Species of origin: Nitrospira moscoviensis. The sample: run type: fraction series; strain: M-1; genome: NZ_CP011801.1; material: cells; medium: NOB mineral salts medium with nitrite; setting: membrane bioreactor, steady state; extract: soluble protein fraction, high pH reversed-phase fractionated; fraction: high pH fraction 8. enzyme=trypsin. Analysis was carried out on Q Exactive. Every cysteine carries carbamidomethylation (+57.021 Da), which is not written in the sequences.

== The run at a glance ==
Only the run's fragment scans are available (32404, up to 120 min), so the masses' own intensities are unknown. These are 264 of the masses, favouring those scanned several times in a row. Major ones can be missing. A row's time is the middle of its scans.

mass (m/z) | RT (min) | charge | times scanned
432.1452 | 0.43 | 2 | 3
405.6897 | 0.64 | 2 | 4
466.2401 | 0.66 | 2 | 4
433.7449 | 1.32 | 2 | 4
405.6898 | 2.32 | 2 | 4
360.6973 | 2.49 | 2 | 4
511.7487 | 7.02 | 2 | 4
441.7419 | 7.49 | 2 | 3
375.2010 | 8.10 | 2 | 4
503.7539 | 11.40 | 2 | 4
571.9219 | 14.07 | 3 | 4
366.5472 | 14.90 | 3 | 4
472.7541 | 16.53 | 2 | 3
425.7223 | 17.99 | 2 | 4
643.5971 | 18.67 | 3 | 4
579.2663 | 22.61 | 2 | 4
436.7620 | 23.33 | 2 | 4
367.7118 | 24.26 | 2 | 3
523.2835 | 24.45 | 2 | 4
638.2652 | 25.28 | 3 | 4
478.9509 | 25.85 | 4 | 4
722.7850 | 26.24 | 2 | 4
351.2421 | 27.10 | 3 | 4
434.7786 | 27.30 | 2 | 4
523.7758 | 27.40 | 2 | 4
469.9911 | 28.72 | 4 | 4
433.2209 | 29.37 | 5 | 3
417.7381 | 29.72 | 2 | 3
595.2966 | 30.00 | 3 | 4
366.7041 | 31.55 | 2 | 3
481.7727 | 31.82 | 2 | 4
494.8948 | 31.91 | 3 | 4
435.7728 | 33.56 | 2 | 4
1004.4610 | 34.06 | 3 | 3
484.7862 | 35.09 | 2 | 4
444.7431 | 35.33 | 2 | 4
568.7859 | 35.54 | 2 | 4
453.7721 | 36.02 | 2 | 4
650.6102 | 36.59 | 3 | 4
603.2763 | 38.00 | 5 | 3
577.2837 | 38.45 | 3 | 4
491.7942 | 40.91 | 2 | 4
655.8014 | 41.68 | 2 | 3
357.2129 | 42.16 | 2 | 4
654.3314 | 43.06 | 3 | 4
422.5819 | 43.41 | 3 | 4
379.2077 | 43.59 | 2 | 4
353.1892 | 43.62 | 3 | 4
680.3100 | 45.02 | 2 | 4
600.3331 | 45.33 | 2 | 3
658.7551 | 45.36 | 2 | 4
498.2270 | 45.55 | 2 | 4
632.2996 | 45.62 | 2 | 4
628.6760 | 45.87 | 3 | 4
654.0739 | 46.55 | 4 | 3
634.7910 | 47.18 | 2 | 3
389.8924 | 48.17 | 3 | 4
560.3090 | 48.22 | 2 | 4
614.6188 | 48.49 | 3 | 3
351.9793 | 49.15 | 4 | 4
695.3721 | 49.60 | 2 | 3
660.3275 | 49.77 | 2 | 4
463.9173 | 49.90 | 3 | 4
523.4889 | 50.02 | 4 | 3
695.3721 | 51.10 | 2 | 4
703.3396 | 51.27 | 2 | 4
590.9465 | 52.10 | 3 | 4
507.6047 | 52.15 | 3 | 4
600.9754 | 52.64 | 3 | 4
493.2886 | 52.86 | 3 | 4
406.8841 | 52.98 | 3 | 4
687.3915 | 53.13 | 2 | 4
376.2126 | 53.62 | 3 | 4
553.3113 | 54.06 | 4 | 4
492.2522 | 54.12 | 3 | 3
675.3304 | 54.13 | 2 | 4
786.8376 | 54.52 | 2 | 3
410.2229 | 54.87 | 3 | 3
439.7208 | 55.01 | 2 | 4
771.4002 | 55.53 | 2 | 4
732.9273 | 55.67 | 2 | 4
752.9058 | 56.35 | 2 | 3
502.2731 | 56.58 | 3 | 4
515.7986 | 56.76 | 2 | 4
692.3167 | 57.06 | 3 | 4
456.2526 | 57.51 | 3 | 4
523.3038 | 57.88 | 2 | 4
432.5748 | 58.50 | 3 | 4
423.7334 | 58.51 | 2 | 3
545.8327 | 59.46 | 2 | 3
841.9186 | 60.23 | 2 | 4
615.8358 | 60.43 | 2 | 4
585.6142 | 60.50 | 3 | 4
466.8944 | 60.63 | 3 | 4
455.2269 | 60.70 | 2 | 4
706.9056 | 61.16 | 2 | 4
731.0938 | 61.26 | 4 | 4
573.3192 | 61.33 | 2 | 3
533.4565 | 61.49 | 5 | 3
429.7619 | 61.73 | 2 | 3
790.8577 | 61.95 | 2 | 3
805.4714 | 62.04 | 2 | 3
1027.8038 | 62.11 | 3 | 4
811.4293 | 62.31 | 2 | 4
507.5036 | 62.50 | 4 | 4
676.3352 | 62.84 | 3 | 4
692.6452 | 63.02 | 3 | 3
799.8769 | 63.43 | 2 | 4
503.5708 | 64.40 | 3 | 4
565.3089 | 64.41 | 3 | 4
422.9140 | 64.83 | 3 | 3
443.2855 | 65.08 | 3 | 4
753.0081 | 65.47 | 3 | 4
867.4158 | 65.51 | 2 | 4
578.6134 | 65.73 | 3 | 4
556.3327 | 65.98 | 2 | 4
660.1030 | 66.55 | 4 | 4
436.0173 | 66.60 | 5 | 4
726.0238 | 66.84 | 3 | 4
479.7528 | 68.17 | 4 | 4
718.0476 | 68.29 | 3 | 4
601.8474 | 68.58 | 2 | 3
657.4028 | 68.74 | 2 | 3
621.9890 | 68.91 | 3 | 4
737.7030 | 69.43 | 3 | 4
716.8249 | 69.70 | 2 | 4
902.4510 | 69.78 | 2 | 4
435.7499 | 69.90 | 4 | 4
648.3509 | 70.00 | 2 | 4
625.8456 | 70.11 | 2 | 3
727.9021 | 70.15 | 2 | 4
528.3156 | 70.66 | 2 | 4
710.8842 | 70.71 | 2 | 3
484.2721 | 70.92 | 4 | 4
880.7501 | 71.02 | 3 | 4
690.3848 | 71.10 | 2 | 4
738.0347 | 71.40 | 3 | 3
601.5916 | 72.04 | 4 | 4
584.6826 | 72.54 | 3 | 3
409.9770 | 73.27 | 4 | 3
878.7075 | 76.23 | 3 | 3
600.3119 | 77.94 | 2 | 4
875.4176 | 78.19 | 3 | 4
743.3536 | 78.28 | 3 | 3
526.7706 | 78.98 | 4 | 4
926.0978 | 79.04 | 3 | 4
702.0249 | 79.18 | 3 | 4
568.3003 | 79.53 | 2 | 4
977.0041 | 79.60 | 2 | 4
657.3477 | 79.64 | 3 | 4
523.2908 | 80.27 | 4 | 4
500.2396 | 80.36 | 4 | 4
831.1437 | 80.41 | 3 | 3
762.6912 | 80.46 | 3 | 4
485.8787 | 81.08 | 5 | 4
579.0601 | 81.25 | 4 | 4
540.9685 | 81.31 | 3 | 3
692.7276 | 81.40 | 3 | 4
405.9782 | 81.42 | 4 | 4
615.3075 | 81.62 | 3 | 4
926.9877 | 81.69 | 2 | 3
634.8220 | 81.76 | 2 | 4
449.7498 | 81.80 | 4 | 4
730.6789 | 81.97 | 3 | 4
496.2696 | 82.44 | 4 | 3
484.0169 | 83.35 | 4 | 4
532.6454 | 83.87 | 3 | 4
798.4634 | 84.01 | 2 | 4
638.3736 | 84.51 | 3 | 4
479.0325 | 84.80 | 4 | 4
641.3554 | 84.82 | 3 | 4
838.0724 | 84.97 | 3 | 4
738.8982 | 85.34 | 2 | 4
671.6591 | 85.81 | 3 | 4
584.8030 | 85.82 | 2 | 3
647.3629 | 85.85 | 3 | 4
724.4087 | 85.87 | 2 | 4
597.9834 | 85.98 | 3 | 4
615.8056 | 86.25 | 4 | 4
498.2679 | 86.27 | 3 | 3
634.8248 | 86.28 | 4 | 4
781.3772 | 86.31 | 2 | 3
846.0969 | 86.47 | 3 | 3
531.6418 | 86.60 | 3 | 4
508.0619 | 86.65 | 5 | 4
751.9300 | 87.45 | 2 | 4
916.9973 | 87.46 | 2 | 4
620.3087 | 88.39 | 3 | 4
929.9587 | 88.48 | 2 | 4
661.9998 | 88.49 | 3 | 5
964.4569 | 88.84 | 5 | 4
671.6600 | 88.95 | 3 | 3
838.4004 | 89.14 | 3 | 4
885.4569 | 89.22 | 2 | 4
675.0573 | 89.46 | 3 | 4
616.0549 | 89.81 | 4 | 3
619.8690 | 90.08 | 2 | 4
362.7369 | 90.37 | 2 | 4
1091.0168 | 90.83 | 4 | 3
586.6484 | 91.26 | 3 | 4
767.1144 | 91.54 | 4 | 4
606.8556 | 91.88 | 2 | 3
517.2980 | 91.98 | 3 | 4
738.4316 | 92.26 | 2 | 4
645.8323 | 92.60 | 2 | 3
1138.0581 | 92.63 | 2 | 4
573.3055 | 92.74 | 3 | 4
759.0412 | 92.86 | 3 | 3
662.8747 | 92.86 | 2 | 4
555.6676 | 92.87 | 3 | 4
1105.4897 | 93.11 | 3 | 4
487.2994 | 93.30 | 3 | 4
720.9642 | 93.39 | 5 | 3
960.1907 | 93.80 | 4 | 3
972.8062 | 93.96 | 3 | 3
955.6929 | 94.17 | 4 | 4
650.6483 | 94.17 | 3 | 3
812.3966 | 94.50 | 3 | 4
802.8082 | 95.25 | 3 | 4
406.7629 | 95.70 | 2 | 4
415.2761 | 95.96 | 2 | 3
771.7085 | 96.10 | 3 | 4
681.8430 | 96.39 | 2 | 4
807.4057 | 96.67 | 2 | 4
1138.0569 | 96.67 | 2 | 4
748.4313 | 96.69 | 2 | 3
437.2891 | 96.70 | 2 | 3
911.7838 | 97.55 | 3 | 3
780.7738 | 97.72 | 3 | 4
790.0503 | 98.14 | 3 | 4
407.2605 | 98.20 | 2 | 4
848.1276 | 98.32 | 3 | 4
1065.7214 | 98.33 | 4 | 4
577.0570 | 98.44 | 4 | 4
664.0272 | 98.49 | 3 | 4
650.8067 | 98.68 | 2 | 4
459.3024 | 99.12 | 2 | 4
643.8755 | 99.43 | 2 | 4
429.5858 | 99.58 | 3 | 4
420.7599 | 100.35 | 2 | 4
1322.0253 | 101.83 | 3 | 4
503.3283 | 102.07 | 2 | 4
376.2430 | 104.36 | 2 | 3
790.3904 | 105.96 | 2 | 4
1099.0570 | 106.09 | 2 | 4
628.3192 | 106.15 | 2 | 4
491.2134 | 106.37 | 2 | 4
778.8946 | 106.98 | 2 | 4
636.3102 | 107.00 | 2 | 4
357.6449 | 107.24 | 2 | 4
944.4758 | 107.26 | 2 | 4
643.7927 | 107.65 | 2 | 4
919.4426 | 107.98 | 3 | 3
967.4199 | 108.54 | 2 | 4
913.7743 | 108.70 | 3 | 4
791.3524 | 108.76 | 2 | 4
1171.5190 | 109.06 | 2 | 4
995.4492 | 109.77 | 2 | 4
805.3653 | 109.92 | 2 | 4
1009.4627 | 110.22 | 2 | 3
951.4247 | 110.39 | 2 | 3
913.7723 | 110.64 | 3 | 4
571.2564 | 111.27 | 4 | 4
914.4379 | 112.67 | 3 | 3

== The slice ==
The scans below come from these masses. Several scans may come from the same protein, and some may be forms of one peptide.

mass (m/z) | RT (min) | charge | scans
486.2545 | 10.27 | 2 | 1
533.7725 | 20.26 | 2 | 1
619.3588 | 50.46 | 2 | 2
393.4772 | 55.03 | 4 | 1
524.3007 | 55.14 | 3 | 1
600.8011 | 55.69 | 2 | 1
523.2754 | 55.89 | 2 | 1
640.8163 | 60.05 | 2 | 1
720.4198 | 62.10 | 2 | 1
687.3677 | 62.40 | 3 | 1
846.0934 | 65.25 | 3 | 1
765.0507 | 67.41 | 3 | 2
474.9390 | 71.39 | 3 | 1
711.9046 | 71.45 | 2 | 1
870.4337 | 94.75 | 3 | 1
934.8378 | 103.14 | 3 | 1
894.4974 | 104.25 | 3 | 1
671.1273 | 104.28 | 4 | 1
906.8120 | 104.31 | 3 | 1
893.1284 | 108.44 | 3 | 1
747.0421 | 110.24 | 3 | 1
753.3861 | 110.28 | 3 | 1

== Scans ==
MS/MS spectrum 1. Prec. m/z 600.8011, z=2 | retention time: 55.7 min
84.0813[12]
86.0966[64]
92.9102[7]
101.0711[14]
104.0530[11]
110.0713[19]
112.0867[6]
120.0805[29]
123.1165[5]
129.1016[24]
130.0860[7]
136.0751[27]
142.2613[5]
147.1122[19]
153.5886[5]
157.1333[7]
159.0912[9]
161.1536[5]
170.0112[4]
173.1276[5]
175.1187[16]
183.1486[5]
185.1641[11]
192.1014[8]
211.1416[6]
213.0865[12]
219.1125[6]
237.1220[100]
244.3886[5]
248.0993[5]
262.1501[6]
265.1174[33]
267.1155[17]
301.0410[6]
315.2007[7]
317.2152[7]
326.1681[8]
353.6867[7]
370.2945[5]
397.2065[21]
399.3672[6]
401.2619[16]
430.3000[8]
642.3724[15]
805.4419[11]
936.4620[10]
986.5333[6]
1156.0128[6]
Fragment ions:
147.1122  y1 +K
317.2152  y3 +AV
430.3000  y4 +L
642.3724  y6 +PD
805.4419  y7 +Y
265.1174  b2 +TY
129.1016  y1-H2O
130.0860  y1-NH3
237.1220  a2
213.0865  int PD
326.1681  int PDL
397.2065  int PDLA
84.0813  K-NH3 immonium
86.0966  L/I immonium
104.0530  M immonium
136.0751  Y immonium
Call: TYMYPDLAVK
Probability correct: 99%
Protein: ANTAR domain-containing protein (NITMOv2_1249, A0A0K2GAP7)

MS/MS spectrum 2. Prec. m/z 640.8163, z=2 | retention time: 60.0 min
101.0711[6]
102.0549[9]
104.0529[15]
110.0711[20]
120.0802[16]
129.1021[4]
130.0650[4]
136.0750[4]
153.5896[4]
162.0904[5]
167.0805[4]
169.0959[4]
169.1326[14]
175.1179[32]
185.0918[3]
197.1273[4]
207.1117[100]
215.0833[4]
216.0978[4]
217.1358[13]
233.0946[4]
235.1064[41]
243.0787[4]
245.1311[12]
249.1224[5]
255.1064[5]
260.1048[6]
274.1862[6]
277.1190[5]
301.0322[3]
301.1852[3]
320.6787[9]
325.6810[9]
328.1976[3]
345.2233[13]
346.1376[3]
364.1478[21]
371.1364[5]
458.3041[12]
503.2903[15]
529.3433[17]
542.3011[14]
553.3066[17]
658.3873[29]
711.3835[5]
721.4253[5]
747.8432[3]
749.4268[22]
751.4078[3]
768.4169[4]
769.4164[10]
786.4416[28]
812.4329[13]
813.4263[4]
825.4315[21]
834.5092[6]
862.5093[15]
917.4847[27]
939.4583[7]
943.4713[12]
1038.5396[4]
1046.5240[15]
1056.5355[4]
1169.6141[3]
Fragment ions:
175.1179  y1 +R
274.1862  y2 +V
345.2233  y3 +A
458.3041  y4 +L
529.3433  y5 +A
658.3873  y6 +E
786.4416  y7 +Q
917.4847  y8 +M
1046.5240  y9 +E
235.1064  b2 +SF
364.1478  b3 +E
328.1976  y3-NH3
769.4164  y7-NH3
346.1376  b3-H2O
207.1117  a2
249.1224  int FE-CO
260.1048  int MQ
277.1190  int FE
101.0711  Q immonium
102.0549  E immonium
104.0529  M immonium
120.0802  F immonium
Call: SFEMQEALAVR
Probability correct: 99%
Protein: ANTAR domain-containing protein (NITMOv2_1249, A0A0K2GAP7)
Probably mixed in: DRPALPVIIMTAHGTVAR (3+), giving y5 503.2903, b5 553.3066, y7 711.3835, b7 749.4268, y8 812.4329, b8 862.5093, y9 943.4713

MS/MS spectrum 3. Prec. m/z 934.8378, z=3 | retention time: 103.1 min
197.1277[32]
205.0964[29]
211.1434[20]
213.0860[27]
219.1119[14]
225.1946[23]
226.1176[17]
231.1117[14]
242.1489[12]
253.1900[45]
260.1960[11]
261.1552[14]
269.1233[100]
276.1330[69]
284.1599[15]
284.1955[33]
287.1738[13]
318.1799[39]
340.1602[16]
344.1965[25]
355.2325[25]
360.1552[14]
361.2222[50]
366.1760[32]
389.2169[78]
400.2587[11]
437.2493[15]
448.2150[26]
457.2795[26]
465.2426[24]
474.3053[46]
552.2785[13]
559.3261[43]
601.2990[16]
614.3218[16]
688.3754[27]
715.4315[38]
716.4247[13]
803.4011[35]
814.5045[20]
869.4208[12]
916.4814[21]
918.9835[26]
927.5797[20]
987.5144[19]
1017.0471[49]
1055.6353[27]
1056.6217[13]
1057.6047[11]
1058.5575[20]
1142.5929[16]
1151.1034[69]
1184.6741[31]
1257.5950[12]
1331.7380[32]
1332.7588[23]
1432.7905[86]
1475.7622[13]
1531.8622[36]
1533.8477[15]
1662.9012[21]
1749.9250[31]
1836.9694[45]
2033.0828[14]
Fragment ions:
260.1960  y2 +LK
559.3261  y5 +PAM
715.4315  y6 +R
927.5797  y8 +LV
1055.6353  y9 +Q
1184.6741  y10 +E
1331.7380  y11 +F
1432.7905  y12 +T
1531.8622  y13 +V
1662.9012  y14 +M
1749.9250  y15 +S
1836.9694  y16 +S
918.9835  y16++
2033.0828  y18 +PV
1017.0471  y18++
1151.1034  y21++ +PGN
389.2169  b4
1142.5929  y21-NH3++
361.2222  a4
269.1233  int PGN
276.1330  int AFG
284.1599  int PVS
318.1799  int FGL
366.1760  int PGNP
465.2426  int PGNPV
552.2785  int PGNPVS
601.2990  int PVSSMV
Call: LAFGLPGNPVSSMVTFEQLVRPAMLK
Probability correct: 98%
Protein: Molybdopterin molybdenumtransferase (moeA, A0A0K2GGH8)

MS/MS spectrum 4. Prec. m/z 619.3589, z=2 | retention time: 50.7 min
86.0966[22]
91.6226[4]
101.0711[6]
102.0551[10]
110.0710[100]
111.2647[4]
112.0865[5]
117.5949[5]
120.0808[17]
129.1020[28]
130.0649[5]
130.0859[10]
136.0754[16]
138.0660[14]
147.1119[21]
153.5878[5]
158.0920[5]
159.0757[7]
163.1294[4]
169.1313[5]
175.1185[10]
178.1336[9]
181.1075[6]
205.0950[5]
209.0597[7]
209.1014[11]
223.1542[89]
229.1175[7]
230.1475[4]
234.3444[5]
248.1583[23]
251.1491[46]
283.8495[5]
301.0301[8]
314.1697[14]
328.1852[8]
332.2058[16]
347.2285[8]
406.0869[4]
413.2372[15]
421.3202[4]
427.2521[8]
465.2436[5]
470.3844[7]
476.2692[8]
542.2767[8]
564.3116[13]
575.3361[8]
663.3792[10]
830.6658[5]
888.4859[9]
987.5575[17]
Fragment ions:
147.1119  y1 +K
248.1583  y2 +T
347.2285  y3 +V
476.2692  y4 +E
575.3361  y5 +V
251.1491  b2 +HI
465.2436  b4 +VD
564.3116  b5 +V
663.3792  b6 +V
129.1020  y1-H2O
130.0859  y1-NH3
230.1475  y2-H2O
332.2058  b3-H2O
223.1542  a2
229.1175  int VE
314.1697  int VDV
328.1852  int IVD
413.2372  int VDVV
427.2521  int IVDV
86.0966  L/I immonium
102.0551  E immonium
110.0710  H immonium
Call: HIVDVVVEVTK
Probability correct: 99%
Protein: ANTAR domain-containing protein (NITMOv2_1249, A0A0K2GAP7)

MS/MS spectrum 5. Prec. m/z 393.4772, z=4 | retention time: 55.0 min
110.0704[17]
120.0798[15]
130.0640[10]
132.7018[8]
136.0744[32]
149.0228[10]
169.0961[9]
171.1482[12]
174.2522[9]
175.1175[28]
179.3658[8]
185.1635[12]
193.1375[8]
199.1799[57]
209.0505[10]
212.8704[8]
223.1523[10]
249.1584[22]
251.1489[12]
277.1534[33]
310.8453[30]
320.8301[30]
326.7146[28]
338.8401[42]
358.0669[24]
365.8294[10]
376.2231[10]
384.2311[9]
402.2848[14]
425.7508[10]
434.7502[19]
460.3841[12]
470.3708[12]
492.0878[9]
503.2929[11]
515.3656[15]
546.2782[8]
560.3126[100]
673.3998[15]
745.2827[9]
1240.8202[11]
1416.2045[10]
Fragment ions:
175.1175  y1 +R
402.2848  y3 +VK
515.3656  y4 +L
326.7146  y5++ +H
384.2311  y6++ +D
434.7502  y7++ +T
277.1534  b2 +YL
376.2231  b3 +V
425.7508  y7-H2O++
249.1584  a2
110.0704  H immonium
136.0744  Y immonium
Call: YLVVEVTDHLVKR
Probability correct: 99%
Protein: Toxin-antitoxin system, toxin component, PIN family (NITMOv2_1542, A0A0K2GBK9)

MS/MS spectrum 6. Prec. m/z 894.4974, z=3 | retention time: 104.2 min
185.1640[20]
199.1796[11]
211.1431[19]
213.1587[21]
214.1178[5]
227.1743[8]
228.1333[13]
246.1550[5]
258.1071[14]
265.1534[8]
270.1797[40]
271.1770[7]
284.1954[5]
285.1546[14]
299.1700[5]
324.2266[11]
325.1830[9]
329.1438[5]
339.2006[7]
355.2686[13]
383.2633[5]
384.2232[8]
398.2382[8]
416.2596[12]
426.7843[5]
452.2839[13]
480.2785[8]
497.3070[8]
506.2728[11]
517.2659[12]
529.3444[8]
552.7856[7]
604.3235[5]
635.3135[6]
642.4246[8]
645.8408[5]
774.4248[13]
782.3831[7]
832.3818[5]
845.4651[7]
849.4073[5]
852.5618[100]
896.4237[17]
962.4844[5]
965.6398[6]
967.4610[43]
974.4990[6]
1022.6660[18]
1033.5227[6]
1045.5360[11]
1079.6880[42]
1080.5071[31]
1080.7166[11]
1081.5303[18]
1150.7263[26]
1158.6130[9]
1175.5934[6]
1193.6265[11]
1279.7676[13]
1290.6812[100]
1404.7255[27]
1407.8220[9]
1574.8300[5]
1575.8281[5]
Fragment ions:
246.1550  y2 +AR
416.2596  y4 +GI
529.3444  y5 +L
642.4246  y6 +L
852.5618  y8 +PL
426.7843  y8++
965.6398  y9 +I
1022.6660  y10 +G
1079.6880  y11 +G
1150.7263  y12 +A
1279.7676  y13 +E
1407.8220  y14 +Q
227.1743  b2 +II
849.4073  b8
962.4844  b9 +I
1033.5227  b10 +A
1175.5934  b12 +AA
832.3818  b8-NH3
199.1796  a2
214.1178  int AAA
228.1333  int GGI
258.1071  int EAG
284.1954  int LLG
299.1700  int AVQ
324.2266  int IPL
325.1830  int GGIP
329.1438  int QEA
Call: IINSNSYGIAAAVQEAGGIPLLLGIAR
Probability correct: 99%
Protein: Molybdopterin molybdenumtransferase (moeA, A0A0K2GGH8)

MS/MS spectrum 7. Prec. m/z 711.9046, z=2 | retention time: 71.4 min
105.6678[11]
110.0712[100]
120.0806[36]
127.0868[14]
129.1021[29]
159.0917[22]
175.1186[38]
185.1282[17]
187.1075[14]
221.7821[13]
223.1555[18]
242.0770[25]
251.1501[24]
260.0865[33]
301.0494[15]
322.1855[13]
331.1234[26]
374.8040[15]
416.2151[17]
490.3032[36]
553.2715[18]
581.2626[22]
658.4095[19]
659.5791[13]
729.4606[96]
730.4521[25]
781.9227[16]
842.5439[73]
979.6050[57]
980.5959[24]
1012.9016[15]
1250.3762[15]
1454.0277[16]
Fragment ions:
175.1186  y1 +R
729.4606  y7
842.5439  y8 +L
979.6050  y9 +H
490.3032  y9++
260.0865  b3 +GSD
331.1234  b4 +A
581.2626  b6 +LH
242.0770  b3-H2O
553.2715  a6
185.1282  int AL
223.1555  int LH-CO
251.1501  int LH
322.1855  int ALH
110.0712  H immonium
Call: GSDALHLASALVLR
Probability correct: 90%
Protein: Toxin-antitoxin system, toxin component, PIN family (NITMOv2_1542, A0A0K2GBK9)

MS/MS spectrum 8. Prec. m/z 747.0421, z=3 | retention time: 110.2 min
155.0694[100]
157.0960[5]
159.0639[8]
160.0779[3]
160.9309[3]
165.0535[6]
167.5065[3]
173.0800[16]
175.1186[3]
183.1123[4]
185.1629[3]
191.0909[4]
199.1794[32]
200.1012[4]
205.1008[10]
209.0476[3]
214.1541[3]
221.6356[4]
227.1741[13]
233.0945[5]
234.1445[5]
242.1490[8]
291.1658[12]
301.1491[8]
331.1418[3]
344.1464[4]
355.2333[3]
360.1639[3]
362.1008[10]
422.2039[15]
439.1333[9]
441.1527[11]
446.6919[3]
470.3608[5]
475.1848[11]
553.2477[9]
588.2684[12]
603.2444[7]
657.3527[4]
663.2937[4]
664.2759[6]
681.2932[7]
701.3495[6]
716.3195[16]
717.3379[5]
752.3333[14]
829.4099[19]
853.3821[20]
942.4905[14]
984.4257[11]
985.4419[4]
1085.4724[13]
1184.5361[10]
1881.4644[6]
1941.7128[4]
Fragment ions:
234.1445  y2 +SK
291.1658  y3 +G
422.2039  y4 +M
553.2477  y5 +M
681.2932  y6 +Q
752.3333  y7 +A
853.3821  y8 +T
984.4257  y9 +M
1085.4724  y10 +T
1184.5361  y11 +V
227.1741  b2 +LI
588.2684  b5 +DDM
701.3495  b6 +L
829.4099  b7 +Q
942.4905  b8 +L
663.2937  y6-H2O
664.2759  y6-NH3
199.1794  a2
200.1012  int AQ
205.1008  int TM-CO
214.1541  int LQ-CO
233.0945  int TM
242.1490  int LQ
301.1491  int TAQ
331.1418  int AQM
355.2333  int LQL
362.1008  int DDM
475.1848  int IDDM
Call: LIDDMLQLIVTMTAQMMGSK
Probability correct: 99%
Protein: ANTAR domain-containing protein (NITMOv2_1249, A0A0K2GAP7)

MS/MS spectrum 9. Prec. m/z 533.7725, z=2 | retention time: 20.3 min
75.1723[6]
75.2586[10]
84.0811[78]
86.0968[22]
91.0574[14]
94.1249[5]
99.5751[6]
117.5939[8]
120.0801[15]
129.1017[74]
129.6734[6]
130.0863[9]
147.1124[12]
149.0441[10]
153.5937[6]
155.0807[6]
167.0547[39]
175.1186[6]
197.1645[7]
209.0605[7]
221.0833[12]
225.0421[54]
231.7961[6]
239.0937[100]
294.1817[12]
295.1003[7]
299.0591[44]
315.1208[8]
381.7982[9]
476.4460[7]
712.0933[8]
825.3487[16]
Fragment ions:
147.1124  y1 +K
294.1817  y2 +F
825.3487  y7
129.1017  y1-H2O
130.0863  y1-NH3
84.0811  K-NH3 immonium
86.0968  L/I immonium
120.0801  F immonium
Call: KLSEEDAFK
Probability correct: 90%
Protein: ANTAR domain-containing protein (NITMOv2_1249, A0A0K2GAP7)

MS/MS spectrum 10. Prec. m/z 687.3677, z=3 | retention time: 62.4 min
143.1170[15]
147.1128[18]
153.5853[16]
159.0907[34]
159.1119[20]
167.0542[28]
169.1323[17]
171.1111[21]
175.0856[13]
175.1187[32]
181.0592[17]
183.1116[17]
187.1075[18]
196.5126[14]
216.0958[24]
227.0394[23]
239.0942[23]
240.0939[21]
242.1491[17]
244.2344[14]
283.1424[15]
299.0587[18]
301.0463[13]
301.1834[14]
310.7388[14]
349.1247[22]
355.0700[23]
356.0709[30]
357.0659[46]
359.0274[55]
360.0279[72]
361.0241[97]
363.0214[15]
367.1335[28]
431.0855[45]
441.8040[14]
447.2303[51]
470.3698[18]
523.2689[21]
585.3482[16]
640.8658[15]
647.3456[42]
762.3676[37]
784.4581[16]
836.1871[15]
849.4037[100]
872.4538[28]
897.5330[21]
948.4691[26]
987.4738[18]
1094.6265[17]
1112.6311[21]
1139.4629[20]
Fragment ions:
175.1187  y1 +R
447.2303  y4 +ASN
647.3456  y6 +TV
762.3676  y7 +D
849.4037  y8 +S
948.4691  y9 +V
784.4581  b7
897.5330  b8 +L
1112.6311  b10 +SQ
183.1116  b2-NH3
1094.6265  b10-H2O
640.8658  b12-H2O++
Call: KALQLETLSQVSDTVASNR
Probability correct: 90%
Protein: ANTAR domain-containing protein (NITMOv2_1249, A0A0K2GAP7)

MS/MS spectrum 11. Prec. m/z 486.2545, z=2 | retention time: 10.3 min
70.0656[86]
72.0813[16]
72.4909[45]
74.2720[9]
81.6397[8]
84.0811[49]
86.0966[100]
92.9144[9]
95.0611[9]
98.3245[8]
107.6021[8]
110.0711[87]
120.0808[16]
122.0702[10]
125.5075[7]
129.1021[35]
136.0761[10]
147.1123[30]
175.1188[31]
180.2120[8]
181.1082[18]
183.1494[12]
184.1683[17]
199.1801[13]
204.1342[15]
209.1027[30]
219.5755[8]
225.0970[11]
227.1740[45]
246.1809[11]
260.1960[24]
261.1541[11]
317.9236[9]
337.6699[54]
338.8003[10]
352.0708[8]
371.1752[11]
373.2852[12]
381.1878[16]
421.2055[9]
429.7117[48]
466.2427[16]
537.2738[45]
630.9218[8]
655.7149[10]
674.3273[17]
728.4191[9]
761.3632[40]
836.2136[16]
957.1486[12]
Fragment ions:
175.1188  y1 +R
466.2427  y3 +YQ
537.2738  y4 +A
674.3273  y5 +H
337.6699  y5++
761.3632  y6 +S
381.1878  y6++
429.7117  y7++ +P
421.2055  y7-NH3++
183.1494  a2
181.1082  int HA-CO
209.1027  int HA
225.0970  int SH
70.0656  P immonium
86.0966  L/I immonium
110.0711  H immonium
136.0761  Y immonium
Call: LPSHAYQR
Probability correct: 99%
Protein: Toxin-antitoxin system, toxin component, PIN family (NITMOv2_1542, A0A0K2GBK9)

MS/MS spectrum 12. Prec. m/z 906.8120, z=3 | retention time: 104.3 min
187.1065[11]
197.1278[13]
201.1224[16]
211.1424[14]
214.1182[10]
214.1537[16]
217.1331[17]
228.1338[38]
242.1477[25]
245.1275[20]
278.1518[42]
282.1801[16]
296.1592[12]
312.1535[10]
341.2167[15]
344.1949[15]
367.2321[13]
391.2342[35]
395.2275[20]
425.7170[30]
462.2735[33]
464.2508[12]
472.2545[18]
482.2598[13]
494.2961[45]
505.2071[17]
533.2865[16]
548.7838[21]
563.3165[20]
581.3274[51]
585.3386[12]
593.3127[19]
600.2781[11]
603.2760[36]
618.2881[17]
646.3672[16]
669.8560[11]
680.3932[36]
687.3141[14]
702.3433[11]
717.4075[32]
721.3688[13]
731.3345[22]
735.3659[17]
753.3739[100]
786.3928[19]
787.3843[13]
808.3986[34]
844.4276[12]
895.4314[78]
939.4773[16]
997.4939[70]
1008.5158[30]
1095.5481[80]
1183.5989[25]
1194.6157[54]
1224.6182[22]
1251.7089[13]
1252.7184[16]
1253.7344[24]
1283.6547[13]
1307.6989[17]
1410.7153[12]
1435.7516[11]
Fragment ions:
278.1518  y2 +MK
391.2342  y3 +L
462.2735  y4 +A
593.3127  y5 +M
721.3688  y6 +Q
808.3986  y7 +S
895.4314  y8 +S
1008.5158  y9 +L
1095.5481  y10 +S
1194.6157  y11 +V
1307.6989  y12 +I
1435.7516  y13 +Q
187.1065  b2 +VS
482.2598  b5 +PPT
581.3274  b6 +V
680.3932  b7 +V
939.4773  b10 +SGD
1183.5989  b12 +PF
1410.7153  b14 +VQ
464.2508  b5-H2O
563.3165  b6-H2O
201.1224  int TV
214.1537  int QI-CO
217.1331  int PF-CO
228.1338  int VQ
242.1477  int QI
245.1275  int PF
296.1592  int PPT
341.2167  int VQI
344.1949  int PFV
395.2275  int PPTV
472.2545  int PFVQ
494.2961  int PPTVV
585.3386  int PFVQI
Call: VSPPTVVSGDPFVQIVSLSSQMALMK at M+1
Probability correct: 99%
Protein: Sigma-54 dependent DNA-binding response regulator (NITMOv2_0987, A0A0K2G992)

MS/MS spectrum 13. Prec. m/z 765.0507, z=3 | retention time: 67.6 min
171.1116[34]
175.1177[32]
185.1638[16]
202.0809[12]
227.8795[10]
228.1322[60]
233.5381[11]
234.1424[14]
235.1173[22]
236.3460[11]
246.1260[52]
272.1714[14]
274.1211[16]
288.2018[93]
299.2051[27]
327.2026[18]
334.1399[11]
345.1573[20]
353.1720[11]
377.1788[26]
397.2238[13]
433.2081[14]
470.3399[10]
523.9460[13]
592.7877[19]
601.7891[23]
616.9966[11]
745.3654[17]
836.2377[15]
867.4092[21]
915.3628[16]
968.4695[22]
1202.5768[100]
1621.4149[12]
Fragment ions:
175.1177  y1 +R
288.2018  y2 +I
867.4092  y7
968.4695  y8 +T
1202.5768  y10 +PH
601.7891  y10++
745.3654  y13++ +TSV
171.1116  b2 +AV
228.1322  b3 +G
327.2026  b4 +V
592.7877  y10-H2O++
299.2051  a4
202.0809  int NS
235.1173  int PH
Call: AVGVINSYTSVPHTFTSEDIR
Probability correct: 90%
Protein: ANTAR domain-containing protein (NITMOv2_1249, A0A0K2GAP7)

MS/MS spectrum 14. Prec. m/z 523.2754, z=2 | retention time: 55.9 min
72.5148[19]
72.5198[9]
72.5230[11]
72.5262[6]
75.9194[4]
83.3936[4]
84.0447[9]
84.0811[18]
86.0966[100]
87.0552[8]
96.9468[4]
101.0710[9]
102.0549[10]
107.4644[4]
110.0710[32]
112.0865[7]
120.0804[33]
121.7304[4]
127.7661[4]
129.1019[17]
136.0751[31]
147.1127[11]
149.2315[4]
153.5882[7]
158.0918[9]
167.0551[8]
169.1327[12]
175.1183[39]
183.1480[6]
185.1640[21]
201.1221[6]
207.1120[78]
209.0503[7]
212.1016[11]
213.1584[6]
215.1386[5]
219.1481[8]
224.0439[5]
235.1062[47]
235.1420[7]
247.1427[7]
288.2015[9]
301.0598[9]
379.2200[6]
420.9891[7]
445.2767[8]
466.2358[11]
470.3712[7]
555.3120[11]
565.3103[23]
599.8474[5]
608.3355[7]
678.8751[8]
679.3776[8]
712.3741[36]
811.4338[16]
Fragment ions:
175.1183  y1 +R
466.2358  y3 +YQ
565.3103  y4 +V
712.3741  y5 +F
811.4338  y6 +V
235.1062  b2 +SF
158.0918  y1-NH3
207.1120  a2
84.0447  Q-NH3 immonium
101.0710  Q immonium
112.0865  R-NH3 immonium
120.0804  F immonium
136.0751  Y immonium
Call: SFVFVYQR
Probability correct: 99%
Protein: Molybdopterin molybdenumtransferase (moeA, A0A0K2GGH8)

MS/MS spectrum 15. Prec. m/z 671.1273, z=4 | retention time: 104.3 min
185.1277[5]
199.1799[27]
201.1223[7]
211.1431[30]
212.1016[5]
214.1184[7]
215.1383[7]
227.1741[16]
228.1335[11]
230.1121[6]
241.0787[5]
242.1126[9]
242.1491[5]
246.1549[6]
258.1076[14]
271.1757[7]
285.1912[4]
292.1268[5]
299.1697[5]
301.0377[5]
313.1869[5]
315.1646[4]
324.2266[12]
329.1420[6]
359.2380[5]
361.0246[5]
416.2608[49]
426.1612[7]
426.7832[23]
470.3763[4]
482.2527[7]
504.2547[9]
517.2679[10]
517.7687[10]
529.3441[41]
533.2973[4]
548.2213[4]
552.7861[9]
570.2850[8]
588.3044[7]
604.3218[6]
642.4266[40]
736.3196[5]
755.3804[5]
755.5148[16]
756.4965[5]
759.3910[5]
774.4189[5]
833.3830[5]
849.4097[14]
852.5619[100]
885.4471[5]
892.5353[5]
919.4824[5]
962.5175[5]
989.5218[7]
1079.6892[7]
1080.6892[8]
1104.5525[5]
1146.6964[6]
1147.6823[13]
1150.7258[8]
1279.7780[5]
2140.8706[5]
Same neutral mass as scan 6, at another charge and at about the same time. The peaks in common include that scan's y4, y5, y6, y8, y8++, y11, y12 and y13.
Fragment ions:
246.1549  y2 +AR
359.2380  y3 +I
416.2608  y4 +G
529.3441  y5 +L
642.4266  y6 +L
755.5148  y7 +L
852.5619  y8 +P
426.7832  y8++
1079.6892  y11 +GGI
1150.7258  y12 +A
1279.7780  y13 +E
227.1741  b2 +II
849.4097  b8
1104.5525  b11 +IAA
199.1799  a2
185.1277  int IA
211.1431  int IP
214.1184  int AAA
228.1335  int IN
230.1121  int QE-CO
242.1491  int GIA
258.1076  int QE
299.1697  int AVQ
313.1869  int GIAA
315.1646  int INS
324.2266  int IPL
329.1420  int QEA
1080.6892  y11 13C
Call: IINSNSYGIAAAVQEAGGIPLLLGIAR
Probability correct: 99%
Protein: Molybdopterin molybdenumtransferase (moeA, A0A0K2GGH8)

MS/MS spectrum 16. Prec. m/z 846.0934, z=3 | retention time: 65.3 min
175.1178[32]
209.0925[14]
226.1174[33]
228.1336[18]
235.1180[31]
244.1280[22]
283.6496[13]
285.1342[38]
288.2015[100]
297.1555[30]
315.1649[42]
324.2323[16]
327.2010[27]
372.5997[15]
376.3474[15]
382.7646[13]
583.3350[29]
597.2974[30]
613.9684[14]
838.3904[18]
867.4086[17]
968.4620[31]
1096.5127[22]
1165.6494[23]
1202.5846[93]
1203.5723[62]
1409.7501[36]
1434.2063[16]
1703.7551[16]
Against scan 13, the neutral mass is about 243.13 Da heavier. The peaks in common include scan 13's y1, y2, y7, y8 and y10.
Fragment ions:
175.1178  y1 +R
288.2015  y2 +I
867.4086  y7
968.4620  y8 +T
1202.5846  y10 +PH
244.1280  b2 +DK
315.1649  b3 +A
226.1174  b2-H2O
297.1555  b3-H2O
228.1336  int IN
235.1180  int PH
327.2010  int VIN
Call: DKAVGVINSYTSVPHTFTSEDIR
Probability correct: 90%
Protein: ANTAR domain-containing protein (NITMOv2_1249, A0A0K2GAP7)

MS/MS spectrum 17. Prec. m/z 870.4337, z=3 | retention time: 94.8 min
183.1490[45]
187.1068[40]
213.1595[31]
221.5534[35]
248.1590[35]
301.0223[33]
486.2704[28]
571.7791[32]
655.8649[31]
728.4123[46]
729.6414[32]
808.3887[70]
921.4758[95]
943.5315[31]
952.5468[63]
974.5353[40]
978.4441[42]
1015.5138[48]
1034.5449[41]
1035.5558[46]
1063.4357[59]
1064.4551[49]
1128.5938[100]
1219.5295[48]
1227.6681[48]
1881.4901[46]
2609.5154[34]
Fragment ions:
248.1590  y2 +TK
1063.4357  y9
1219.5295  y11 +GV
808.3887  b8
921.4758  b9 +I
1034.5449  b10 +L
1035.5558  b10 13C
Call: ISHGLNADILVLSGGVSMGDYDFTK
Probability correct: 90%
Protein: Molybdopterin molybdenumtransferase (moeA, A0A0K2GGH8)

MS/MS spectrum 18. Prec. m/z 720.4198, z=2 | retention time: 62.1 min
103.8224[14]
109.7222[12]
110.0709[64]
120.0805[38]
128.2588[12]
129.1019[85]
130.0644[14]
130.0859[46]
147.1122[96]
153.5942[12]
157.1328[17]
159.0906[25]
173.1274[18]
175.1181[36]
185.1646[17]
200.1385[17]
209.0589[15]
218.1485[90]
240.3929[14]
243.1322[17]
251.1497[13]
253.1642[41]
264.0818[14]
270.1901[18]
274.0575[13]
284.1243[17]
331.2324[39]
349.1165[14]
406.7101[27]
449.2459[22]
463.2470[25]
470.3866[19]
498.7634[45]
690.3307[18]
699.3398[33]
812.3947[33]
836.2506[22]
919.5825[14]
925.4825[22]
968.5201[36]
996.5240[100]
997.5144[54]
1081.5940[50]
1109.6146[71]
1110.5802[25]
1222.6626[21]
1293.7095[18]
Fragment ions:
147.1122  y1 +K
218.1485  y2 +A
331.2324  y3 +L
270.1901  b2 +IR
812.3947  b8
406.7101  b8++
925.4825  b9 +L
463.2470  b9++
996.5240  b10 +A
498.7634  b10++
1109.6146  b11 +I
1293.7095  b13 +LA
129.1019  y1-H2O
130.0859  y1-NH3
200.1385  y2-H2O
253.1642  b2-NH3
284.1243  int PGE
Call: IRPGEAGMLAILAK
Probability correct: 99%
Protein: Molybdopterin molybdenumtransferase (moeA, A0A0K2GGH8)

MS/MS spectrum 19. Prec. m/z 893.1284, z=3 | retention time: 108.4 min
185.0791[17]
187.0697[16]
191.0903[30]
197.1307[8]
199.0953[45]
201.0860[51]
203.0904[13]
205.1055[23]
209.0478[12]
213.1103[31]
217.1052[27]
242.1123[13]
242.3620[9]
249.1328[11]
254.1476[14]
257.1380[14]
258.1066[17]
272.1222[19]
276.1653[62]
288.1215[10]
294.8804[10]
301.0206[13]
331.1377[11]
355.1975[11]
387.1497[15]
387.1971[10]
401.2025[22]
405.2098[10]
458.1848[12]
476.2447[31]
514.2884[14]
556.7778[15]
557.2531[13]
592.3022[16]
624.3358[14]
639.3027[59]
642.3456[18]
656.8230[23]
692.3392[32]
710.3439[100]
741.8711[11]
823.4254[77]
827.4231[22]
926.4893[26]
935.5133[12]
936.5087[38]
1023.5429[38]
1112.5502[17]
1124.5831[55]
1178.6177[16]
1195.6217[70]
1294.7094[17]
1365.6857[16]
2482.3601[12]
Fragment ions:
276.1653  y2 +TR
405.2098  y3 +E
476.2447  y4 +A
639.3027  y5 +Y
710.3439  y6 +A
823.4254  y7 +L
936.5087  y8 +L
1023.5429  y9 +S
1124.5831  y10 +T
1195.6217  y11 +A
1294.7094  y12 +V
401.2025  b4
514.2884  b5 +L
642.3456  b6 +Q
827.4231  b8 +NA
926.4893  b9 +V
1112.5502  b11 +GE
387.1971  y3-H2O
692.3392  y6-H2O
1178.6177  y11-NH3
254.1476  b3-H2O
624.3358  b6-H2O
187.0697  int GE
201.0860  int AE
258.1066  int GEA
272.1222  int AEA
387.1497  int GEAE
Call: LSAELQNAVGEAEAVATSLLAYAETR
Probability correct: 99%
Protein: Toxin-antitoxin system, toxin component, PIN family (NITMOv2_1542, A0A0K2GBK9)

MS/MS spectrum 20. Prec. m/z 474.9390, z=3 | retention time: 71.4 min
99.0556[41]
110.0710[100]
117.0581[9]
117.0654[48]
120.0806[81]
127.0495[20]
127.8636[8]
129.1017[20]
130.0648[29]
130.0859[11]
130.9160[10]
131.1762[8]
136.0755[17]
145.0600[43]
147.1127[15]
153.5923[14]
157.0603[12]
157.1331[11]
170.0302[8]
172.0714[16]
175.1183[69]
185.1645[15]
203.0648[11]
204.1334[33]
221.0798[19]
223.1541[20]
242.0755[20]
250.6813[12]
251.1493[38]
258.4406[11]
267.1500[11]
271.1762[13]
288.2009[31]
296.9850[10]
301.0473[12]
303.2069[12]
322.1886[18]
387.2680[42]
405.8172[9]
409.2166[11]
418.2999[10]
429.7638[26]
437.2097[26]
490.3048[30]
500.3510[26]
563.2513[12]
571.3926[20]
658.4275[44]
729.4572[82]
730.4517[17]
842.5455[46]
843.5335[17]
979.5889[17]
Same neutral mass as scan 7, in a different charge state and at about the same time. Shared peaks include scan 7's y1, y7, y8, y9 and y9++.
Fragment ions:
175.1183  y1 +R
288.2009  y2 +L
387.2680  y3 +V
500.3510  y4 +L
250.6813  y4++
571.3926  y5 +A
658.4275  y6 +S
729.4572  y7 +A
842.5455  y8 +L
979.5889  y9 +H
490.3048  y9++
145.0600  b2 +GS
271.1762  y2-NH3
127.0495  b2-H2O
242.0755  b3-H2O
563.2513  b6-H2O
117.0654  a2
203.0648  int SD
223.1541  int LH-CO
251.1493  int LH
322.1886  int ALH
409.2166  int HLAS
437.2097  int DALH
110.0710  H immonium
Call: GSDALHLASALVLR
Probability correct: 99%
Protein: Toxin-antitoxin system, toxin component, PIN family (NITMOv2_1542, A0A0K2GBK9)

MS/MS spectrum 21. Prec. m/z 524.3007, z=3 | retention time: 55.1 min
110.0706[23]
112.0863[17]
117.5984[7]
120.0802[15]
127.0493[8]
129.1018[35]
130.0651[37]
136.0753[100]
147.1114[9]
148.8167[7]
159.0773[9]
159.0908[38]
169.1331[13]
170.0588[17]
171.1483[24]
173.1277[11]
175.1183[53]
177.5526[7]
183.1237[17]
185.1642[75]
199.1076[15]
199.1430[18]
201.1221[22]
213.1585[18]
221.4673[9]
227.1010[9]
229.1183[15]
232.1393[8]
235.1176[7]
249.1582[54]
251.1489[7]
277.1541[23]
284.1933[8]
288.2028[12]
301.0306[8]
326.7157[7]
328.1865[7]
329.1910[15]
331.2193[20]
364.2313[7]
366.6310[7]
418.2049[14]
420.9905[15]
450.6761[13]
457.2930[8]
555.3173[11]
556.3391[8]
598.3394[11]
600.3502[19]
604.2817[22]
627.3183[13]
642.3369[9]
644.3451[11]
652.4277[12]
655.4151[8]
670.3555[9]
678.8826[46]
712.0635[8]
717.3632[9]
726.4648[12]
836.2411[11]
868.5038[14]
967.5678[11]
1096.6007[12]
Same neutral mass as scan 5, in a different charge state and at about the same time. Recurring here: scan 5's b2, y1 and y5++.
Fragment ions:
175.1183  y1 +R
652.4277  y5
326.7157  y5++
868.5038  y7 +TD
967.5678  y8 +V
1096.6007  y9 +E
598.3394  y10++ +V
277.1541  b2 +YL
249.1582  a2
328.1865  int VVE
110.0706  H immonium
112.0863  R-NH3 immonium
136.0753  Y immonium
Call: YLVVEVTDHLVKR
Probability correct: 99%
Protein: Toxin-antitoxin system, toxin component, PIN family (NITMOv2_1542, A0A0K2GBK9)

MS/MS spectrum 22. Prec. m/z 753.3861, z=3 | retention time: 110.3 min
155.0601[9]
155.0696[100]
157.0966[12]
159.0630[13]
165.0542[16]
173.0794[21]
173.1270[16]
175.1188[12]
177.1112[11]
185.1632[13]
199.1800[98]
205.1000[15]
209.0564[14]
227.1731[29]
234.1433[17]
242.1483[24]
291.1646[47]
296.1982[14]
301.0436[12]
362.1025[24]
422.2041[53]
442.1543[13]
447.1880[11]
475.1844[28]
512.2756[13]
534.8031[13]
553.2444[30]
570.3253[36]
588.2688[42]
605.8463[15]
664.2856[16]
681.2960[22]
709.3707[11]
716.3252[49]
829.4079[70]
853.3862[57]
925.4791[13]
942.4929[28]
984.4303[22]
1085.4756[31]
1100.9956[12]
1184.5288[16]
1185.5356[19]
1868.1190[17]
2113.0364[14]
Fragment ions:
234.1433  y2 +SK
291.1646  y3 +G
422.2041  y4 +M
553.2444  y5 +M
681.2960  y6 +Q
853.3862  y8 +TA
227.1731  b2 +LI
588.2688  b5 +DDM
829.4079  b7 +LQ
942.4929  b8 +L
199.1800  a2
242.1483  int LQ
362.1025  int DDM
475.1844  int IDDM
Call: LIDDMLQLIVTM[Oxidation]TAQMMGSK at M+3
Probability correct: 80%
Other possibilities: LIDDM[Oxidation]LQLIVTMTAQMMGSK at M+3, 5%
Too few site-determining ions to place the modification firmly.
Protein: ANTAR domain-containing protein (NITMOv2_1249, A0A0K2GAP7)

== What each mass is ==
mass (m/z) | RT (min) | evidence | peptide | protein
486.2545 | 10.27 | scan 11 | LPSHAYQR | Toxin-antitoxin system, toxin component, PIN family (A0A0K2GBK9)
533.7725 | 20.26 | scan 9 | KLSEEDAFK | ANTAR domain-containing protein (A0A0K2GAP7)
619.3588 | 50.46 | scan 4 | HIVDVVVEVTK | ANTAR domain-containing protein (A0A0K2GAP7)
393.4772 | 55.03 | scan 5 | YLVVEVTDHLVKR | Toxin-antitoxin system, toxin component, PIN family (A0A0K2GBK9)
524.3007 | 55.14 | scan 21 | YLVVEVTDHLVKR | Toxin-antitoxin system, toxin component, PIN family (A0A0K2GBK9)
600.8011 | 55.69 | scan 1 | TYMYPDLAVK | ANTAR domain-containing protein (A0A0K2GAP7)
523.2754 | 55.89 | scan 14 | SFVFVYQR | moeA
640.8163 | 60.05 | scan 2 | SFEMQEALAVR | ANTAR domain-containing protein (A0A0K2GAP7)
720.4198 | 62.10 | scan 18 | IRPGEAGMLAILAK | moeA
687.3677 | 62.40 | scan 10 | KALQLETLSQVSDTVASNR | ANTAR domain-containing protein (A0A0K2GAP7)
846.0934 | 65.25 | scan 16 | DKAVGVINSYTSVPHTFTSEDIR | ANTAR domain-containing protein (A0A0K2GAP7)
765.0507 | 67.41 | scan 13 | AVGVINSYTSVPHTFTSEDIR | ANTAR domain-containing protein (A0A0K2GAP7)
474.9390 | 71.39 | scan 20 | GSDALHLASALVLR | Toxin-antitoxin system, toxin component, PIN family (A0A0K2GBK9)
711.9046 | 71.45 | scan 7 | GSDALHLASALVLR | Toxin-antitoxin system, toxin component, PIN family (A0A0K2GBK9)
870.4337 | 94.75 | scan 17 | ISHGLNADILVLSGGVSMGDYDFTK | moeA
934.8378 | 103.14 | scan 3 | LAFGLPGNPVSSMVTFEQLVRPAMLK | moeA
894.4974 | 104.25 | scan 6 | IINSNSYGIAAAVQEAGGIPLLLGIAR | moeA
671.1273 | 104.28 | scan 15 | IINSNSYGIAAAVQEAGGIPLLLGIAR | moeA
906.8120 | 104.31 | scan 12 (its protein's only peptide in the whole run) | VSPPTVVSGDPFVQIVSLSSQMALMK at M+1 | Sigma-54 dependent DNA-binding response regulator (A0A0K2G992) (rests on one peptide)
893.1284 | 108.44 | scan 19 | LSAELQNAVGEAEAVATSLLAYAETR | Toxin-antitoxin system, toxin component, PIN family (A0A0K2GBK9)
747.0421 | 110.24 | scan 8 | LIDDMLQLIVTMTAQMMGSK | ANTAR domain-containing protein (A0A0K2GAP7)
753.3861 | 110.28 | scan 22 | LIDDMLQLIVTM[Oxidation]TAQMMGSK at M+3 (site uncertain) | ANTAR domain-containing protein (A0A0K2GAP7)

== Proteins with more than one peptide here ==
- Scans 1, 2, 4, 8, 9, 10, 13, 16 and 22: 8 peptides of ANTAR domain-containing protein (NITMOv2_1249, A0A0K2GAP7). These scans cover residues 44-54, 187-225, 284-293, 308-330, 352-362 and 377-385 of its 420 residues.
- Scans 3, 6, 14, 15, 17 and 18: 5 peptides of Molybdopterin molybdenumtransferase (moeA, A0A0K2GGH8). These scans cover residues 164-185, 209-235, 245-269 and 301-326 of its 432 residues.
- Scans 5, 7, 11, 19, 20 and 21: 4 peptides of Toxin-antitoxin system, toxin component, PIN family (NITMOv2_1542, A0A0K2GBK9). These scans cover residues 19-44, 56-63, 75-87 and 99-112 of its 144 residues.